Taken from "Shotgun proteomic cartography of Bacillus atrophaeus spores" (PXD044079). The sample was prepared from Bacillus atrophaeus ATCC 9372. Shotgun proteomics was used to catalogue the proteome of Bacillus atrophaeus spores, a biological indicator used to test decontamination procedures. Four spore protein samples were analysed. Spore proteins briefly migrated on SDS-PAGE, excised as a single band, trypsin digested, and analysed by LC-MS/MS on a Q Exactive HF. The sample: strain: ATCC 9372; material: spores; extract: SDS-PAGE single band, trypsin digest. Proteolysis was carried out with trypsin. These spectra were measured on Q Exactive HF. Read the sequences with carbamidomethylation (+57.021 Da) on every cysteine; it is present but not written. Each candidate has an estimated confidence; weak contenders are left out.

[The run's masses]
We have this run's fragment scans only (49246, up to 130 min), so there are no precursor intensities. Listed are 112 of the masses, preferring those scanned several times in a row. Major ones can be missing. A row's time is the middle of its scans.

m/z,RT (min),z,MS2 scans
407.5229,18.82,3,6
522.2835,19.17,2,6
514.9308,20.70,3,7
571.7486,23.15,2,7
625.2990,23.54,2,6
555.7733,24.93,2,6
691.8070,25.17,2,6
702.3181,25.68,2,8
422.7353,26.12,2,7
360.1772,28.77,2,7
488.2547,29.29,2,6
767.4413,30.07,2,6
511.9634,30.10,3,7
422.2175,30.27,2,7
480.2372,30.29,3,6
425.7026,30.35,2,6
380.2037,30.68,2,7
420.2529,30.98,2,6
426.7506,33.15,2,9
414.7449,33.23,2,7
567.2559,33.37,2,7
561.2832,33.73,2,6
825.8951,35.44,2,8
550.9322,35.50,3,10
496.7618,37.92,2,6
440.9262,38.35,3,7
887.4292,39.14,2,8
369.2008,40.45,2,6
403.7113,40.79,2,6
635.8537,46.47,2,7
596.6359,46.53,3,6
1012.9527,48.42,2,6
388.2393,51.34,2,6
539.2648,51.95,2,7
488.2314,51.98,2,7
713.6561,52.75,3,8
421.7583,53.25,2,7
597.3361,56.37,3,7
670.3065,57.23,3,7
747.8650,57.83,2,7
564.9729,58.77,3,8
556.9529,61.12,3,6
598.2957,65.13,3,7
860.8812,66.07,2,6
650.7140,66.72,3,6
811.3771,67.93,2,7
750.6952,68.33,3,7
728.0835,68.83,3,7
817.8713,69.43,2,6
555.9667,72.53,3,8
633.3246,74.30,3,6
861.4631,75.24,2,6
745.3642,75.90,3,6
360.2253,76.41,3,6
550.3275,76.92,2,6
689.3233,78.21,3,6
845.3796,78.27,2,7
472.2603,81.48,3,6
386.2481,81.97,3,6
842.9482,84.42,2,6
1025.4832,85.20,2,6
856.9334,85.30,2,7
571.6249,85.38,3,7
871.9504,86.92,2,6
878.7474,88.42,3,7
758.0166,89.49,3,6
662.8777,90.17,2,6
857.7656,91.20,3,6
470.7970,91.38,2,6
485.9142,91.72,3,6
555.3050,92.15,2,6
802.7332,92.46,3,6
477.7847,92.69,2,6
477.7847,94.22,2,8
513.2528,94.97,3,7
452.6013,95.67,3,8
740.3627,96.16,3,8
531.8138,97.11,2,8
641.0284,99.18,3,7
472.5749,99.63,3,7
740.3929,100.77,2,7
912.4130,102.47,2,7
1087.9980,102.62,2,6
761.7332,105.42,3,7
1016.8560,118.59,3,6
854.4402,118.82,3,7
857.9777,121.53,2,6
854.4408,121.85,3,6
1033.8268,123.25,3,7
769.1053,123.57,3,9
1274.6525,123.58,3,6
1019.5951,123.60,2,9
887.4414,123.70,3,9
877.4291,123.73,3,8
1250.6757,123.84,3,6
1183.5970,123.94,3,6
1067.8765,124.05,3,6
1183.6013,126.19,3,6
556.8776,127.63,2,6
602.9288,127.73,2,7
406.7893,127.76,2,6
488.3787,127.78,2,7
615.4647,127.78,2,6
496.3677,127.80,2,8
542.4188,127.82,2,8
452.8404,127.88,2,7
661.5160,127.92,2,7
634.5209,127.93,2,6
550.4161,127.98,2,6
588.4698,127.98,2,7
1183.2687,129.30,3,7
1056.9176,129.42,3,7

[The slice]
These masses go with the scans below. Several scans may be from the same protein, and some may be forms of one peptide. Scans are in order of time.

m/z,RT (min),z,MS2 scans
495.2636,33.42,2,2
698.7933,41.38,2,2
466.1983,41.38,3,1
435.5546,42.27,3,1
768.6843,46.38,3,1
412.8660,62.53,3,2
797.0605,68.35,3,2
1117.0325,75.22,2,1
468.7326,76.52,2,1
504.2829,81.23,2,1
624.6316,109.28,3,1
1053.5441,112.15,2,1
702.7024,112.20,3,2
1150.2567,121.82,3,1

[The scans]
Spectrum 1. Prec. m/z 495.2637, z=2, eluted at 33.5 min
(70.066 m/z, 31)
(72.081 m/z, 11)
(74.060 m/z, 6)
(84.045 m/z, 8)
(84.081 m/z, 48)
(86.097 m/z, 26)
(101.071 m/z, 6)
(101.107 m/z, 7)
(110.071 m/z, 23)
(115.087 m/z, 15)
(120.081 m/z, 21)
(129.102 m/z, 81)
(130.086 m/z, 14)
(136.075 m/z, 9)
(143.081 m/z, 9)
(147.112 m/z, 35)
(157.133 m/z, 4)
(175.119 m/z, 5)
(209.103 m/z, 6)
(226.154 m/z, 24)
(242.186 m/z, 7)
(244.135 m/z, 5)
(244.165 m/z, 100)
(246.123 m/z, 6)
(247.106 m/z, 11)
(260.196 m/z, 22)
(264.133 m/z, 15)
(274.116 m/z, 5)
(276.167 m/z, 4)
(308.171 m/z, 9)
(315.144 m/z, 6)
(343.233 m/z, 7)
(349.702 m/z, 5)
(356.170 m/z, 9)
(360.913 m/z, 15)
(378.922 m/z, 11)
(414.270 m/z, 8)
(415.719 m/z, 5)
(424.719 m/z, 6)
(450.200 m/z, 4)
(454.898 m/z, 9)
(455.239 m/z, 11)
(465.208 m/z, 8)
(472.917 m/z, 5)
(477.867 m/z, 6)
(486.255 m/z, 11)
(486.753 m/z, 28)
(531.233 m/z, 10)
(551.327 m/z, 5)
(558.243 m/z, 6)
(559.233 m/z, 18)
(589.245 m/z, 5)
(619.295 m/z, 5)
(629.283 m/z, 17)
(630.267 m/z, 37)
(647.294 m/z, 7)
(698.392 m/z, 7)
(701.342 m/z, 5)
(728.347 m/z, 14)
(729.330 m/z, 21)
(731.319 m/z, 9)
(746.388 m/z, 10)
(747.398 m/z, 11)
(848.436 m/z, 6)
Annotation: 147.112 = y1 +K, 244.165 = y2 +P, 343.233 = y3 +V, 414.270 = y4 +A, 551.327 = y5 +H, 276.167 = y5 2+, 698.392 = y6 +F, 349.702 = y6 2+, 647.294 = b5, 129.102 = y1-H2O, 130.086 = y1-NH3, 226.154 = y2-H2O, 274.116 = b2-H2O, 558.243 = b4-H2O, 559.233 = b4-NH3, 629.283 = b5-H2O, 630.267 = b5-NH3, 315.144 = b5-H2O 2+, 728.347 = b6-H2O, 729.330 = b6-NH3, 101.071 = a1, 264.133 = a2, 619.295 = a5, 486.255 = parent-H2O 2+, 486.753 = parent-NH3 2+, 209.103 = internal HA, 308.171 = internal HAV, 356.170 = internal FHA, 455.239 = internal FHAV, 70.066 = imm P, 72.081 = imm V, 84.045 = imm Q-NH3, 84.081 = imm K-NH3, 101.107 = imm K, 110.071 = imm H, 120.081 = imm F, 136.075 = imm Y
Match: QYFHAVPK
Match confidence: 99%
From: Hit-family hydrolase (BATR1942_02645, A0ABM5LU96)

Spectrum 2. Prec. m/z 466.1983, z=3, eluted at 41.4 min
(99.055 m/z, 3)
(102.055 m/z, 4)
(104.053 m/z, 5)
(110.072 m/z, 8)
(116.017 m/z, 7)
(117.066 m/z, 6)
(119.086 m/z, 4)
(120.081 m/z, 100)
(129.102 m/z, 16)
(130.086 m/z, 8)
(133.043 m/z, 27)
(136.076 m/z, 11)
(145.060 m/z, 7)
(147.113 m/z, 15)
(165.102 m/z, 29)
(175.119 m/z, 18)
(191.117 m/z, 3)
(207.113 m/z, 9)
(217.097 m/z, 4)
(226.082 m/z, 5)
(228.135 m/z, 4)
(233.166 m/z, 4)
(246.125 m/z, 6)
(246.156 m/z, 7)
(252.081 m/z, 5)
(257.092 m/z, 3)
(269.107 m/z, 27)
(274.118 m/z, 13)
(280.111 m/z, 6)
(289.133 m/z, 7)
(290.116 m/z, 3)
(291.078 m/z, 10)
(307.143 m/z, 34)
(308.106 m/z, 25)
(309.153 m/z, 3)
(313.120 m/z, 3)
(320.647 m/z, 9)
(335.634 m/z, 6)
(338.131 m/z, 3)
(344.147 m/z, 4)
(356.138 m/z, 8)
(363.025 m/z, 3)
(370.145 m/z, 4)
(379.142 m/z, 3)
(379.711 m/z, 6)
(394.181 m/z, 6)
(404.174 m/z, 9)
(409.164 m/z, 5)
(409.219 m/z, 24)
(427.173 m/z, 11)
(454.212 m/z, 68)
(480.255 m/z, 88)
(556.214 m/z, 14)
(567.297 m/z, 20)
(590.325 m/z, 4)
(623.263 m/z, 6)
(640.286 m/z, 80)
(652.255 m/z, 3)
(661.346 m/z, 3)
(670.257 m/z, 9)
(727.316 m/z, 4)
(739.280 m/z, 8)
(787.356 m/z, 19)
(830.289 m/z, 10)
Annotation: 147.113 = y1 +K, 307.143 = y2 +C, 454.212 = y3 +F, 567.297 = y4 +I, 727.316 = y5 +C, 269.107 = b2 +MH, 356.138 = b3 +S, 427.173 = b4 +A, 556.214 = b5 +E, 670.257 = b6 +N, 335.634 = b6 2+, 830.289 = b7 +C, 129.102 = y1-H2O, 130.086 = y1-NH3, 289.133 = y2-H2O, 290.116 = y2-NH3, 338.131 = b3-H2O, 409.164 = b4-H2O, 652.255 = b6-H2O, 280.111 = internal FC-CO, 308.106 = internal FC, 102.055 = imm E, 104.053 = imm M, 110.072 = imm H, 120.081 = imm F, 133.043 = imm C(cam)
Match: MHSAENCIFCK
Match confidence: 99%
From: Hit-family hydrolase (BATR1942_02645, A0ABM5LU96)
Probably co-isolated: GSFCAYAR, 2+, precursor 466.21. Ions: 145.060 = b2, 175.119 = y1, 246.156 = y2, 409.219 = y3, 480.255 = y4, 640.286 = y5, 787.356 = y6

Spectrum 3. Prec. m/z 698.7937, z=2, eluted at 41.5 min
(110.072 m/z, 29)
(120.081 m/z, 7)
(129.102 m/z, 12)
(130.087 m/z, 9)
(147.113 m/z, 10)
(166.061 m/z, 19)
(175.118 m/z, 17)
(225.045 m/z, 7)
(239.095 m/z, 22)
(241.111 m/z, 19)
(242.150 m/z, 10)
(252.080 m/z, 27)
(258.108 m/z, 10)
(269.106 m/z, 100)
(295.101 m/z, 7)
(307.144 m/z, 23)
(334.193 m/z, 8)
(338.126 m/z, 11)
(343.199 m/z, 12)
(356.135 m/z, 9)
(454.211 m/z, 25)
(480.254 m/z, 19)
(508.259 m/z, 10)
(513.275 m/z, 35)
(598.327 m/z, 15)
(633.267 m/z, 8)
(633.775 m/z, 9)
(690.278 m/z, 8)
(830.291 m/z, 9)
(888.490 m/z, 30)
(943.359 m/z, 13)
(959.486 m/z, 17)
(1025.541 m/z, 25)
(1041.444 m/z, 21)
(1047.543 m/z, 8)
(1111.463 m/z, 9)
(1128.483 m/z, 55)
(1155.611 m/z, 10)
Same neutral mass as scan 2, in a different charge state and at about the same time. Shared peaks include scan 2's b2, b3, b7, y1, y2 and y3.
Annotation: 147.113 = y1 +K, 307.144 = y2 +C, 454.211 = y3 +F, 1041.444 = y8, 1128.483 = y9 +S, 633.267 = y10 2+ +H, 269.106 = b2 +MH, 356.135 = b3 +S, 830.291 = b7, 943.359 = b8 +I, 129.102 = y1-H2O, 130.087 = y1-NH3, 1111.463 = y9-NH3, 338.126 = b3-H2O, 241.111 = a2, 690.278 = parent-NH3 2+, 110.072 = imm H, 120.081 = imm F
Match: MHSAENCIFCK
Match confidence: 99%
From: Hit-family hydrolase (BATR1942_02645, A0ABM5LU96)

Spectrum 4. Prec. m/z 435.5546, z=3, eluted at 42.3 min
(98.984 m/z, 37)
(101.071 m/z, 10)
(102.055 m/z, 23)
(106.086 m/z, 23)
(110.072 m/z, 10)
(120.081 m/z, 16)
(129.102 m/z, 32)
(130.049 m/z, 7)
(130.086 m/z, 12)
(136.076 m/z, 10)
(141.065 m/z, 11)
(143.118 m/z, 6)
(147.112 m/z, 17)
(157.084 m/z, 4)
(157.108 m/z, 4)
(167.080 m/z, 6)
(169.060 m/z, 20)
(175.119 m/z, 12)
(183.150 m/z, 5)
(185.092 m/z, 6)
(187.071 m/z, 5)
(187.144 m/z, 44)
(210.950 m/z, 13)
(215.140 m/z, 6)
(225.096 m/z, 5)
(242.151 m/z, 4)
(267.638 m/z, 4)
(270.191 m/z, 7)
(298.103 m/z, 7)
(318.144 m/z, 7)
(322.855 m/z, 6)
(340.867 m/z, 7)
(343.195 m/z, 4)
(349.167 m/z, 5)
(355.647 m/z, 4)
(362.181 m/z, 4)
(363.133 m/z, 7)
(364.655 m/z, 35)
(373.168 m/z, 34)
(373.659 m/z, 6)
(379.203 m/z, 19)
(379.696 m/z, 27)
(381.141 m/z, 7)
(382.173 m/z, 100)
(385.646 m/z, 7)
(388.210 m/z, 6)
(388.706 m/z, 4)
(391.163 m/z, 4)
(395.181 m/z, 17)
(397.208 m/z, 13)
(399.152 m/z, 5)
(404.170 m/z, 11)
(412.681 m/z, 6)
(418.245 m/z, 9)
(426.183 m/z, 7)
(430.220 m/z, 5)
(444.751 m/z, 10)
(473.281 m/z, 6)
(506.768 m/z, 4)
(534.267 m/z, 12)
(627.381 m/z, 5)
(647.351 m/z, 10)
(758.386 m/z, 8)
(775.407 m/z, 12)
Annotation: 147.112 = y1 +K, 397.208 = y3 +SY, 534.267 = y4 +H, 267.638 = y4 2+, 647.351 = y5 +I, 775.407 = y6 +Q, 388.210 = y6 2+, 444.751 = y7 2+ +I, 187.071 = b2 +EG, 129.102 = y1-H2O, 130.086 = y1-NH3, 379.203 = y3-H2O, 758.386 = y6-NH3, 379.696 = y6-NH3 2+, 169.060 = b2-H2O, 298.103 = b3-H2O, 399.152 = b4-H2O, 102.055 = a1, 343.195 = internal TIQ, 101.071 = imm Q, 110.072 = imm H, 136.076 = imm Y
Match: EGETIQIHSYK
Match confidence: 99%
From: Nucleoside triphosphate/diphosphate phosphatase (BATR1942_01915, A0ABN3ZB24)

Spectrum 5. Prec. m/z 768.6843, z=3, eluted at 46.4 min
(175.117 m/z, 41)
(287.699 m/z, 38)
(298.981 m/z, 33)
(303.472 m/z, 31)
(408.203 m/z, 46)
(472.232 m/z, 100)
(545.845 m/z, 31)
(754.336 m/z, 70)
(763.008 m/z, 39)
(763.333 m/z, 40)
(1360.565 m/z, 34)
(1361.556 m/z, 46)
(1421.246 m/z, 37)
Annotation: none
Match: none found

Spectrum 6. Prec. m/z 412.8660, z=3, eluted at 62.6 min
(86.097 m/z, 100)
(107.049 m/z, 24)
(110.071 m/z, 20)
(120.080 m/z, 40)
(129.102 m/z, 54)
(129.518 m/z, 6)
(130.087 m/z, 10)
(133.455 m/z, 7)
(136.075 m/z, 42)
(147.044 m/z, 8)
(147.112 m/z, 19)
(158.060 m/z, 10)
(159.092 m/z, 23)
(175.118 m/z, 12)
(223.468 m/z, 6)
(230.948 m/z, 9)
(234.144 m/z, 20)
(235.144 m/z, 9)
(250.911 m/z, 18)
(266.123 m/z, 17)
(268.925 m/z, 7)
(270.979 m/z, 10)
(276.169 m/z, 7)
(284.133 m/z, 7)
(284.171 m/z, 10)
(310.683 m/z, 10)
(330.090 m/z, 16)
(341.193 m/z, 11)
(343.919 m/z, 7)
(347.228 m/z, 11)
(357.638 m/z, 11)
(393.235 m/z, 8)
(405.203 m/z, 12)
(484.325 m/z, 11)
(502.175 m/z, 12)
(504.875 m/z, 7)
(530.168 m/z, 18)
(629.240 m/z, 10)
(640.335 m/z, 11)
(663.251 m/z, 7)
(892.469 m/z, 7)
Annotation: none
Match: none found

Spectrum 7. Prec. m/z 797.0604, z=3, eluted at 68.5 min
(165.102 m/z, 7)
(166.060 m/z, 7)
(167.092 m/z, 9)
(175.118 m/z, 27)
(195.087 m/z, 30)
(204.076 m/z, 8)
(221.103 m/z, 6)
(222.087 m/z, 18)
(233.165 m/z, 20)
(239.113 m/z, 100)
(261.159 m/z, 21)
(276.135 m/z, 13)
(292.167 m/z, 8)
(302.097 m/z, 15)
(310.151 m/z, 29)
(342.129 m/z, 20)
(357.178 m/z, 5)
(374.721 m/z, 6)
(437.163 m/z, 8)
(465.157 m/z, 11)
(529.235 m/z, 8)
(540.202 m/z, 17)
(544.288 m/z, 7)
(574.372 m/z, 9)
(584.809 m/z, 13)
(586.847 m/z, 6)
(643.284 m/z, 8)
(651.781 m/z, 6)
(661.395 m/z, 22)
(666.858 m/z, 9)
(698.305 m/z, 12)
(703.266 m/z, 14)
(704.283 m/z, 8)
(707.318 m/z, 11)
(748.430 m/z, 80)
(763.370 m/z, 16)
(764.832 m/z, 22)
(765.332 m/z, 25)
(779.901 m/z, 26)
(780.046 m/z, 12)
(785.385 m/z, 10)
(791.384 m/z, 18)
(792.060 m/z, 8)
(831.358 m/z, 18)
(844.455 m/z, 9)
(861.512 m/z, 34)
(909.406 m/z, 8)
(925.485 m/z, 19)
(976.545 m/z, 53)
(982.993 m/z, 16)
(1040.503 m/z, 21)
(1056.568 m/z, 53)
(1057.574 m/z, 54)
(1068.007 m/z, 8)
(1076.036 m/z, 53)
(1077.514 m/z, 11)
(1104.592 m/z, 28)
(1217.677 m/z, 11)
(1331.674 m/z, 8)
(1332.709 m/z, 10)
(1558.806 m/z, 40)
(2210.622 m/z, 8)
Annotation: 175.118 = y1 +R, 574.372 = y5, 661.395 = y6 +S, 748.430 = y7 +S, 374.721 = y7 2+, 861.512 = y8 +I, 976.545 = y9 +D, 1104.592 = y10 +Q, 1217.677 = y11 +L, 1332.709 = y12 +D, 666.858 = y12 2+, 1558.806 = y14 +PE, 779.901 = y14 2+, 925.485 = y16 2+ +YK, 982.993 = y17 2+ +D, 1040.503 = y18 2+ +D, 1076.036 = y19 2+ +A, 763.370 = y20 3+ +H, 239.113 = b2 +TH, 310.151 = b3 +A, 540.202 = b5 +DD, 703.266 = b6 +Y, 831.358 = b7 +K, 529.235 = b9 2+ +PE, 643.284 = b11 2+ +DL, 707.318 = b12 2+ +Q, 764.832 = b13 2+ +D, 544.288 = y10-NH3 2+, 221.103 = b2-H2O, 698.305 = b12-H2O 2+, 791.384 = parent-NH3 3+, 292.167 = internal YK, 302.097 = internal ADD, 342.129 = internal PED, 357.178 = internal DLQ, 465.157 = internal ADDY, 765.332 = b13 2+ isotope
Match: THADDYKPEDLQDISSSIAKR
Match confidence: 99%
From: Hit-family hydrolase (BATR1942_02645, A0ABM5LU96)

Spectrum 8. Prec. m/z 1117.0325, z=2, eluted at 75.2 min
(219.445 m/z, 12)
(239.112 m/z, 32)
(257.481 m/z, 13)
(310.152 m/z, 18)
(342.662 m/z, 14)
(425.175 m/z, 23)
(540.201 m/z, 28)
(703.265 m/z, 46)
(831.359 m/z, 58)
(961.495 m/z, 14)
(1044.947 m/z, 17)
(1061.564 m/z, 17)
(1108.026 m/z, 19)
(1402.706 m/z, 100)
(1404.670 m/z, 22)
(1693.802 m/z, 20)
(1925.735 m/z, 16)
Against scan 7, this peptide measures about 156.11 Da lighter. The peaks in common include that scan's b2, b3, b5, b6 and b7. Moved by the same mass: scan 7's y14 to 1402.706 (y13 here).
Annotation: 1402.706 = y13, 239.112 = b2 +TH, 310.152 = b3 +A, 425.175 = b4 +D, 540.201 = b5 +D, 703.265 = b6 +Y, 831.359 = b7 +K, 1108.026 = parent-H2O 2+
Match: THADDYKPEDLQDISSSIAK
Match confidence: 90%
From: Hit-family hydrolase (BATR1942_02645, A0ABM5LU96)

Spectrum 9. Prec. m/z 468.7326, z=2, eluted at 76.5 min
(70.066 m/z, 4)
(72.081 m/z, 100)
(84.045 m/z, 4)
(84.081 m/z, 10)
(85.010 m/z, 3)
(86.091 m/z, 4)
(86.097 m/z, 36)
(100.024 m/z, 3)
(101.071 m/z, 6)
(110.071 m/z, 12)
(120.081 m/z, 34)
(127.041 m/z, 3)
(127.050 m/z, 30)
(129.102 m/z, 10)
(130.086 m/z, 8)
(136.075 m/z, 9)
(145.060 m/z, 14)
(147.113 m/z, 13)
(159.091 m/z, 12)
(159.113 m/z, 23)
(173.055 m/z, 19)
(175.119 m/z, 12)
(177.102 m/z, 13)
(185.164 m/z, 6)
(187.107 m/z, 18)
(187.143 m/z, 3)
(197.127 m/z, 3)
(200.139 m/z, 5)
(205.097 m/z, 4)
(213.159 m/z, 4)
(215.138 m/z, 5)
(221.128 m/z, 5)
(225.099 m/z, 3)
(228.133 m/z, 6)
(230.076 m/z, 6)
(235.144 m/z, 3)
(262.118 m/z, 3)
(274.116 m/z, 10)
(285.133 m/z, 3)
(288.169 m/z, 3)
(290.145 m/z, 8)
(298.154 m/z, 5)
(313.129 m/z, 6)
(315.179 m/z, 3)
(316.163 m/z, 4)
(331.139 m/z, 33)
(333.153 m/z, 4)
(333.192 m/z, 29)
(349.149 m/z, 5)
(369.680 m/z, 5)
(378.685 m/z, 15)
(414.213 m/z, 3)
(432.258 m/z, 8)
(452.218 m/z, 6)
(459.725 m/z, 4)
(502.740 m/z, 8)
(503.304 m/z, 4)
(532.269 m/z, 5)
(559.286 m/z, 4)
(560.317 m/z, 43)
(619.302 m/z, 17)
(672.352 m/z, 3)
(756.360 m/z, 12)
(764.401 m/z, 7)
Annotation: 147.113 = y1 +K, 333.192 = y2 +W, 432.258 = y3 +V, 560.317 = y5 +GA, 764.401 = y7 +GF, 173.055 = b2 +GD, 230.076 = b3 +G, 129.102 = y1-H2O, 130.086 = y1-NH3, 315.179 = y2-H2O, 316.163 = y2-NH3, 145.060 = a2, 459.725 = parent-H2O 2+, 177.102 = internal GF-CO, 205.097 = internal GF, 228.133 = internal GAV, 262.118 = internal GFG, 333.153 = internal GFGA, 414.213 = internal GAVW, 72.081 = imm V, 84.081 = imm K-NH3, 120.081 = imm F, 159.091 = imm W
Match: GDGFGAVWK
Match confidence: 99%
From: Hit-family hydrolase (BATR1942_02645, A0ABM5LU96)

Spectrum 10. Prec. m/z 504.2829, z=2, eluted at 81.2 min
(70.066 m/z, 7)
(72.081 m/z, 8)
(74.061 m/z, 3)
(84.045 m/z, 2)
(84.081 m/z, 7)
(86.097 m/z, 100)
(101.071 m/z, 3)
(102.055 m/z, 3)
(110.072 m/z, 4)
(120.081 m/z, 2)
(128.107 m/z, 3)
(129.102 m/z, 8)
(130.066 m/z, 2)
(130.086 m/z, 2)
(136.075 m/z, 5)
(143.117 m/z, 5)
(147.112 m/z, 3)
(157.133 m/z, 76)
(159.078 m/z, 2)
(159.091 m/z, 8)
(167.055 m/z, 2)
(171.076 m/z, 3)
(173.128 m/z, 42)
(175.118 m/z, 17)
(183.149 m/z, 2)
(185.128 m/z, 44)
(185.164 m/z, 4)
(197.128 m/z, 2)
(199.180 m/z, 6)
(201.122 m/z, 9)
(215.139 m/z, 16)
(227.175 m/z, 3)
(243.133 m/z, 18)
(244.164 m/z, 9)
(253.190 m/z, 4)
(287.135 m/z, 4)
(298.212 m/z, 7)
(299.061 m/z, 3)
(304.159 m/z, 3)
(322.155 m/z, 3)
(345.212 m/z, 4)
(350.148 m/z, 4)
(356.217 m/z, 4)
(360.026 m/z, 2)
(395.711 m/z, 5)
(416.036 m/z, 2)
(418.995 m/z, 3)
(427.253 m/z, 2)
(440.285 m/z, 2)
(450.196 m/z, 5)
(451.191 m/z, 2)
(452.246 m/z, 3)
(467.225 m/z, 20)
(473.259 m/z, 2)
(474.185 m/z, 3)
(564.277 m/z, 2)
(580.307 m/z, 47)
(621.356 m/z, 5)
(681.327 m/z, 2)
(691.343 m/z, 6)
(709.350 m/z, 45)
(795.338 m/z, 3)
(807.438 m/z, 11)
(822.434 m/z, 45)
Annotation: 147.112 = y1 +K, 244.164 = y2 +P, 345.212 = y3 +T, 621.356 = y5 +YL, 807.438 = y6 +W, 201.122 = b2 +TV, 129.102 = y1-H2O, 130.086 = y1-NH3, 440.285 = y4-H2O, 395.711 = y6-NH3 2+, 74.061 = a1, 173.128 = a2, 564.277 = internal WYLT, 70.066 = imm P, 72.081 = imm V, 84.081 = imm K-NH3, 86.097 = imm L/I, 136.075 = imm Y, 159.091 = imm W
Match: TVWYLTPK
Match confidence: 80%
From: Permease (BATR1942_11425, A0ABM5LZM3), if the peptide is right

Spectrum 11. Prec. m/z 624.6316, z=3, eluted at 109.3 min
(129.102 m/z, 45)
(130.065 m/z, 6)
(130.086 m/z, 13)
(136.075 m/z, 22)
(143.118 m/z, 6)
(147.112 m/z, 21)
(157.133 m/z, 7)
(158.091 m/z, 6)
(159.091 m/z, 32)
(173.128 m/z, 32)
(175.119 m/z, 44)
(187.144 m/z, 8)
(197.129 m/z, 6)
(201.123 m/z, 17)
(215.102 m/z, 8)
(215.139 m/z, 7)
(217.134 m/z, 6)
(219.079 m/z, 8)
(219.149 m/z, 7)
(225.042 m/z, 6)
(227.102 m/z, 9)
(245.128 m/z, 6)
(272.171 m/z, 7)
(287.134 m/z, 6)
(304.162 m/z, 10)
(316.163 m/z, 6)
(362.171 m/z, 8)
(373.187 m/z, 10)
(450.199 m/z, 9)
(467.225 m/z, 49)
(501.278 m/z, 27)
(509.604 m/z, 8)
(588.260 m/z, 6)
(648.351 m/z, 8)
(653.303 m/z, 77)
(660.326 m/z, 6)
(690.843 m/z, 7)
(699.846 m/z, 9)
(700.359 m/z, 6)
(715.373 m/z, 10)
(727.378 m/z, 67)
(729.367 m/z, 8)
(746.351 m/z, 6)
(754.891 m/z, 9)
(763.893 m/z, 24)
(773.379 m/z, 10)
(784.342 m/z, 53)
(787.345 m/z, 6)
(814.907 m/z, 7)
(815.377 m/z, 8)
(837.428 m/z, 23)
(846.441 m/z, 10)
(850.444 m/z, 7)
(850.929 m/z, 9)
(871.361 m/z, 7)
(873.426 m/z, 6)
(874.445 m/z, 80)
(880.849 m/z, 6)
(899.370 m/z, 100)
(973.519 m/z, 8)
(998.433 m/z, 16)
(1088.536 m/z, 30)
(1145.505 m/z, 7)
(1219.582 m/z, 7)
Annotation: 175.119 = y1 +R, 304.162 = y2 +E, 467.225 = y3 +Y, 653.303 = y4 +W, 784.342 = y5 +M, 899.370 = y6 +D, 998.433 = y7 +V, 1145.505 = y8 +F, 501.278 = b5, 727.378 = b7 +PE, 874.445 = b8 +F, 973.519 = b9 +V, 1088.536 = b10 +D, 1219.582 = b11 +M, 158.091 = y1-NH3, 287.134 = y2-NH3, 450.199 = y3-NH3, 215.102 = internal VD, 217.134 = internal PF-CO, 227.102 = internal PE, 245.128 = internal PF, 316.163 = internal PFA, 362.171 = internal FVD, 373.187 = internal GPFA, 136.075 = imm Y, 159.091 = imm W
Match: KGPFAPEFVDMWYER
Match confidence: 99%
From: Nucleoside triphosphate/diphosphate phosphatase (BATR1942_01915, A0ABN3ZB24)

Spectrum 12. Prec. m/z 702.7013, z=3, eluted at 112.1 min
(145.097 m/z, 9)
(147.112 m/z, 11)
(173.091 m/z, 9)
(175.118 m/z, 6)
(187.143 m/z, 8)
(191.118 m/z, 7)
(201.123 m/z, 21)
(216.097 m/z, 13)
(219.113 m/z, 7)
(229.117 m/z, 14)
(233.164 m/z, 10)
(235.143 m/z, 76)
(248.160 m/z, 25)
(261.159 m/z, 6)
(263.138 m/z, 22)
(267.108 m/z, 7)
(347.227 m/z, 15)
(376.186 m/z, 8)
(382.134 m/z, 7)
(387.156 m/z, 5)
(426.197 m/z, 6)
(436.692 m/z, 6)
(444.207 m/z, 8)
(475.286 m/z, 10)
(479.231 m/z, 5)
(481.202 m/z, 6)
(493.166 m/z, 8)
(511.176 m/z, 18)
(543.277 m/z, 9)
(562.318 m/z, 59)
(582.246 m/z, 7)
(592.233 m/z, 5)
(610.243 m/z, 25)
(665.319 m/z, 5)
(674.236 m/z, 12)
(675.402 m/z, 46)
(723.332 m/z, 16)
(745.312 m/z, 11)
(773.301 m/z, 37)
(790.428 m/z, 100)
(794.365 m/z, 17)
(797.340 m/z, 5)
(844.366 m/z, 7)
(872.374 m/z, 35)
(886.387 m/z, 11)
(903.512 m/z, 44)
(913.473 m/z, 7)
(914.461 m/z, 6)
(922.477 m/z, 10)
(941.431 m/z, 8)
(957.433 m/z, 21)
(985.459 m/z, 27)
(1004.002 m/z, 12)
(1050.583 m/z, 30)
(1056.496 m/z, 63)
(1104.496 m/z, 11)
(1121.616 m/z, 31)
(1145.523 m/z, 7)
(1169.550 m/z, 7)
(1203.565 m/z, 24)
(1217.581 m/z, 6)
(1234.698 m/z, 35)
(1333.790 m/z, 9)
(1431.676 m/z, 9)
Annotation: 147.112 = y1 +K, 248.160 = y2 +T, 347.227 = y3 +V, 475.286 = y4 +Q, 562.318 = y5 +S, 675.402 = y6 +I, 790.428 = y7 +D, 903.512 = y8 +L, 1050.583 = y9 +F, 1121.616 = y10 +A, 1234.698 = y11 +L, 922.477 = y16 2+, 1004.002 = y17 2+ +Y, 263.138 = b2 +VY, 773.301 = b6, 387.156 = b6 2+, 872.374 = b7 +V, 436.692 = b7 2+, 985.459 = b8 +L, 1056.496 = b9 +A, 1203.565 = b10 +F, 1431.676 = b12 +LD, 913.473 = y16-H2O 2+, 235.143 = a2, 745.312 = a6, 191.118 = internal AF-CO, 201.123 = internal IS, 216.097 = internal SQ, 219.113 = internal AF, 229.117 = internal LD, 233.164 = internal FL-CO, 261.159 = internal FL, 267.108 = internal EH, 376.186 = internal FLD, 382.134 = internal DEH, 444.207 = internal DISQ, 481.202 = internal DEHV, 511.176 = internal EDEH
Match: VYEDEHVLAFLDISQVTK
Match confidence: 90%
From: Hit-family hydrolase (BATR1942_02645, A0ABM5LU96)

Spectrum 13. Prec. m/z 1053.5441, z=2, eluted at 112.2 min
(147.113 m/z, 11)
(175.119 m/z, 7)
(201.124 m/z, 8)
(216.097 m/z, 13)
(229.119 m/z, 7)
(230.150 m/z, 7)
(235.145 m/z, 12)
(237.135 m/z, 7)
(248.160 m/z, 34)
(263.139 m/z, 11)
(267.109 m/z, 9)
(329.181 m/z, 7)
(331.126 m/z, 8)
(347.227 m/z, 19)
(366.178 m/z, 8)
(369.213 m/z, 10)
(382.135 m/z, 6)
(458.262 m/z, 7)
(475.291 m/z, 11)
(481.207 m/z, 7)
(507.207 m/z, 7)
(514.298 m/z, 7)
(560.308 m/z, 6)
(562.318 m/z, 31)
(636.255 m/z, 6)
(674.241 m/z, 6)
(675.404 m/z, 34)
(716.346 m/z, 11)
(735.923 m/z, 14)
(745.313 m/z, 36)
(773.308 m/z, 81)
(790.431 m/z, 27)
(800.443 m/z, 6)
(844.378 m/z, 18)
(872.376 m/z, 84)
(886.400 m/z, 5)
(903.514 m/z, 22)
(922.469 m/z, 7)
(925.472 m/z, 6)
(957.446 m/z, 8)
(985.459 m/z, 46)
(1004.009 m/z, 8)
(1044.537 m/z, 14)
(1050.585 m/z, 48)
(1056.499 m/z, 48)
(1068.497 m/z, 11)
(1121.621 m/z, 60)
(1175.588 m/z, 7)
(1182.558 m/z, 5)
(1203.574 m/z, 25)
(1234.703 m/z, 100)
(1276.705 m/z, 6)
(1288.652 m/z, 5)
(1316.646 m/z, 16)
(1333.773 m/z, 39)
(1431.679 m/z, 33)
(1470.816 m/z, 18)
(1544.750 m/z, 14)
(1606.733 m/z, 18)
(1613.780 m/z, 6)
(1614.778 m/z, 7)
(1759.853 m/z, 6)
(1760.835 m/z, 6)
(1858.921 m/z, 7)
The same neutral mass as scan 12, at another charge and at about the same time. The peaks in common include scan 12's y6, y7, y8, y9, y10, y11, y16 2+ and y17 2+.
Annotation: 147.113 = y1 +K, 248.160 = y2 +T, 347.227 = y3 +V, 475.291 = y4 +Q, 562.318 = y5 +S, 675.404 = y6 +I, 790.431 = y7 +D, 903.514 = y8 +L, 1050.585 = y9 +F, 1121.621 = y10 +A, 1234.703 = y11 +L, 1333.773 = y12 +V, 1470.816 = y13 +H, 735.923 = y13 2+, 800.443 = y14 2+ +E, 922.469 = y16 2+ +ED, 1004.009 = y17 2+ +Y, 263.139 = b2 +VY, 507.207 = b4 +ED, 636.255 = b5 +E, 773.308 = b6 +H, 872.376 = b7 +V, 985.459 = b8 +L, 1056.499 = b9 +A, 1203.574 = b10 +F, 1316.646 = b11 +L, 1431.679 = b12 +D, 716.346 = b12 2+, 1544.750 = b13 +I, 1759.853 = b15 +SQ, 1858.921 = b16 +V, 230.150 = y2-H2O, 458.262 = y4-NH3, 1613.780 = b14-H2O, 235.145 = a2, 745.313 = a6, 844.378 = a7, 1288.652 = a11, 1044.537 = parent-H2O 2+, 201.124 = internal IS, 216.097 = internal SQ, 229.119 = internal LD, 237.135 = internal HV, 267.109 = internal EH, 329.181 = internal ISQ, 366.178 = internal EHV, 382.135 = internal DEH, 481.207 = internal DEHV, 1614.778 = b14-H2O isotope
Match: VYEDEHVLAFLDISQVTK
Match confidence: 99%
From: Hit-family hydrolase (BATR1942_02645, A0ABM5LU96)

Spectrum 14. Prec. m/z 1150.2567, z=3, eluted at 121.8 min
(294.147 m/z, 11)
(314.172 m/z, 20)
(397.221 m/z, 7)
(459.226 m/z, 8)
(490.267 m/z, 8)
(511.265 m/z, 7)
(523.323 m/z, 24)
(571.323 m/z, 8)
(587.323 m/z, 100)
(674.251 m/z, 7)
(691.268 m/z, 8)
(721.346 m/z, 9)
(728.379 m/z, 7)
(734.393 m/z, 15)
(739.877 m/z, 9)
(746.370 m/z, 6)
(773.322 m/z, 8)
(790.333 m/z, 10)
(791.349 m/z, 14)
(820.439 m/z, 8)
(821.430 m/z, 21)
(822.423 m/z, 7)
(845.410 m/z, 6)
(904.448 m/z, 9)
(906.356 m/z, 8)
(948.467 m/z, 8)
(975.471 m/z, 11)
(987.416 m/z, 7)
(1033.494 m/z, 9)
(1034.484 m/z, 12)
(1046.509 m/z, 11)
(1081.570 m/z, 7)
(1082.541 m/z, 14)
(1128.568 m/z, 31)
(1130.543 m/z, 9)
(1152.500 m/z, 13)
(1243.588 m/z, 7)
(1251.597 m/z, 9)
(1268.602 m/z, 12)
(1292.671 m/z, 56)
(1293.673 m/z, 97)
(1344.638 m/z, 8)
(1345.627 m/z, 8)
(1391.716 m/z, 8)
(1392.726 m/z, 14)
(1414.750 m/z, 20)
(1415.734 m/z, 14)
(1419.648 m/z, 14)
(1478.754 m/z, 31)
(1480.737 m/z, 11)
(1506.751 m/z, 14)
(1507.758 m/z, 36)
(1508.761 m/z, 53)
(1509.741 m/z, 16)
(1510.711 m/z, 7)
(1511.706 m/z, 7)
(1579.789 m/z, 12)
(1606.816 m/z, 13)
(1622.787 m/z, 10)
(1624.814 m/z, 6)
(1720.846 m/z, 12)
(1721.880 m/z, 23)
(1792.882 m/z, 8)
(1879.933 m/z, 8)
Annotation: none
Match: unassigned

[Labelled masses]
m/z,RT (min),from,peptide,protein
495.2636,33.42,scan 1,QYFHAVPK,Hit-family hydrolase (A0ABM5LU96)
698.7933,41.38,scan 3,MHSAENCIFCK,Hit-family hydrolase (A0ABM5LU96)
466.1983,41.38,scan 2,MHSAENCIFCK,Hit-family hydrolase (A0ABM5LU96)
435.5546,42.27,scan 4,EGETIQIHSYK,Nucleoside triphosphate/diphosphate phosphatase (A0ABN3ZB24)
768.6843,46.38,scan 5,not assigned,-
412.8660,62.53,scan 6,not assigned,-
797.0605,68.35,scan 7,THADDYKPEDLQDISSSIAKR,Hit-family hydrolase (A0ABM5LU96)
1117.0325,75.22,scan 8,THADDYKPEDLQDISSSIAK,Hit-family hydrolase (A0ABM5LU96)
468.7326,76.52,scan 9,GDGFGAVWK,Hit-family hydrolase (A0ABM5LU96)
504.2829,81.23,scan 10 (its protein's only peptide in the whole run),TVWYLTPK (uncertain),"Permease (A0ABM5LZM3), if the peptide is right (rests on one peptide)"
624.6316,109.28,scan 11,KGPFAPEFVDMWYER,Nucleoside triphosphate/diphosphate phosphatase (A0ABN3ZB24)
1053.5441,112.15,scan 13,VYEDEHVLAFLDISQVTK,Hit-family hydrolase (A0ABM5LU96)
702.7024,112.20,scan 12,VYEDEHVLAFLDISQVTK,Hit-family hydrolase (A0ABM5LU96)
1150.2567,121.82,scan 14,not assigned,-

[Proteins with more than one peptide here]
- Scans 1, 2, 3, 7, 8, 9, 12 and 13: 6 peptides of Hit-family hydrolase (BATR1942_02645, A0ABM5LU96). These scans cover residues 1-11, 22-39, 63-70 and 112-141 of its 145 residues.
- Scans 4 and 11: 2 peptides of Nucleoside triphosphate/diphosphate phosphatase (BATR1942_01915, A0ABN3ZB24). These scans cover residues 6-16 and 156-170 of its 176 residues.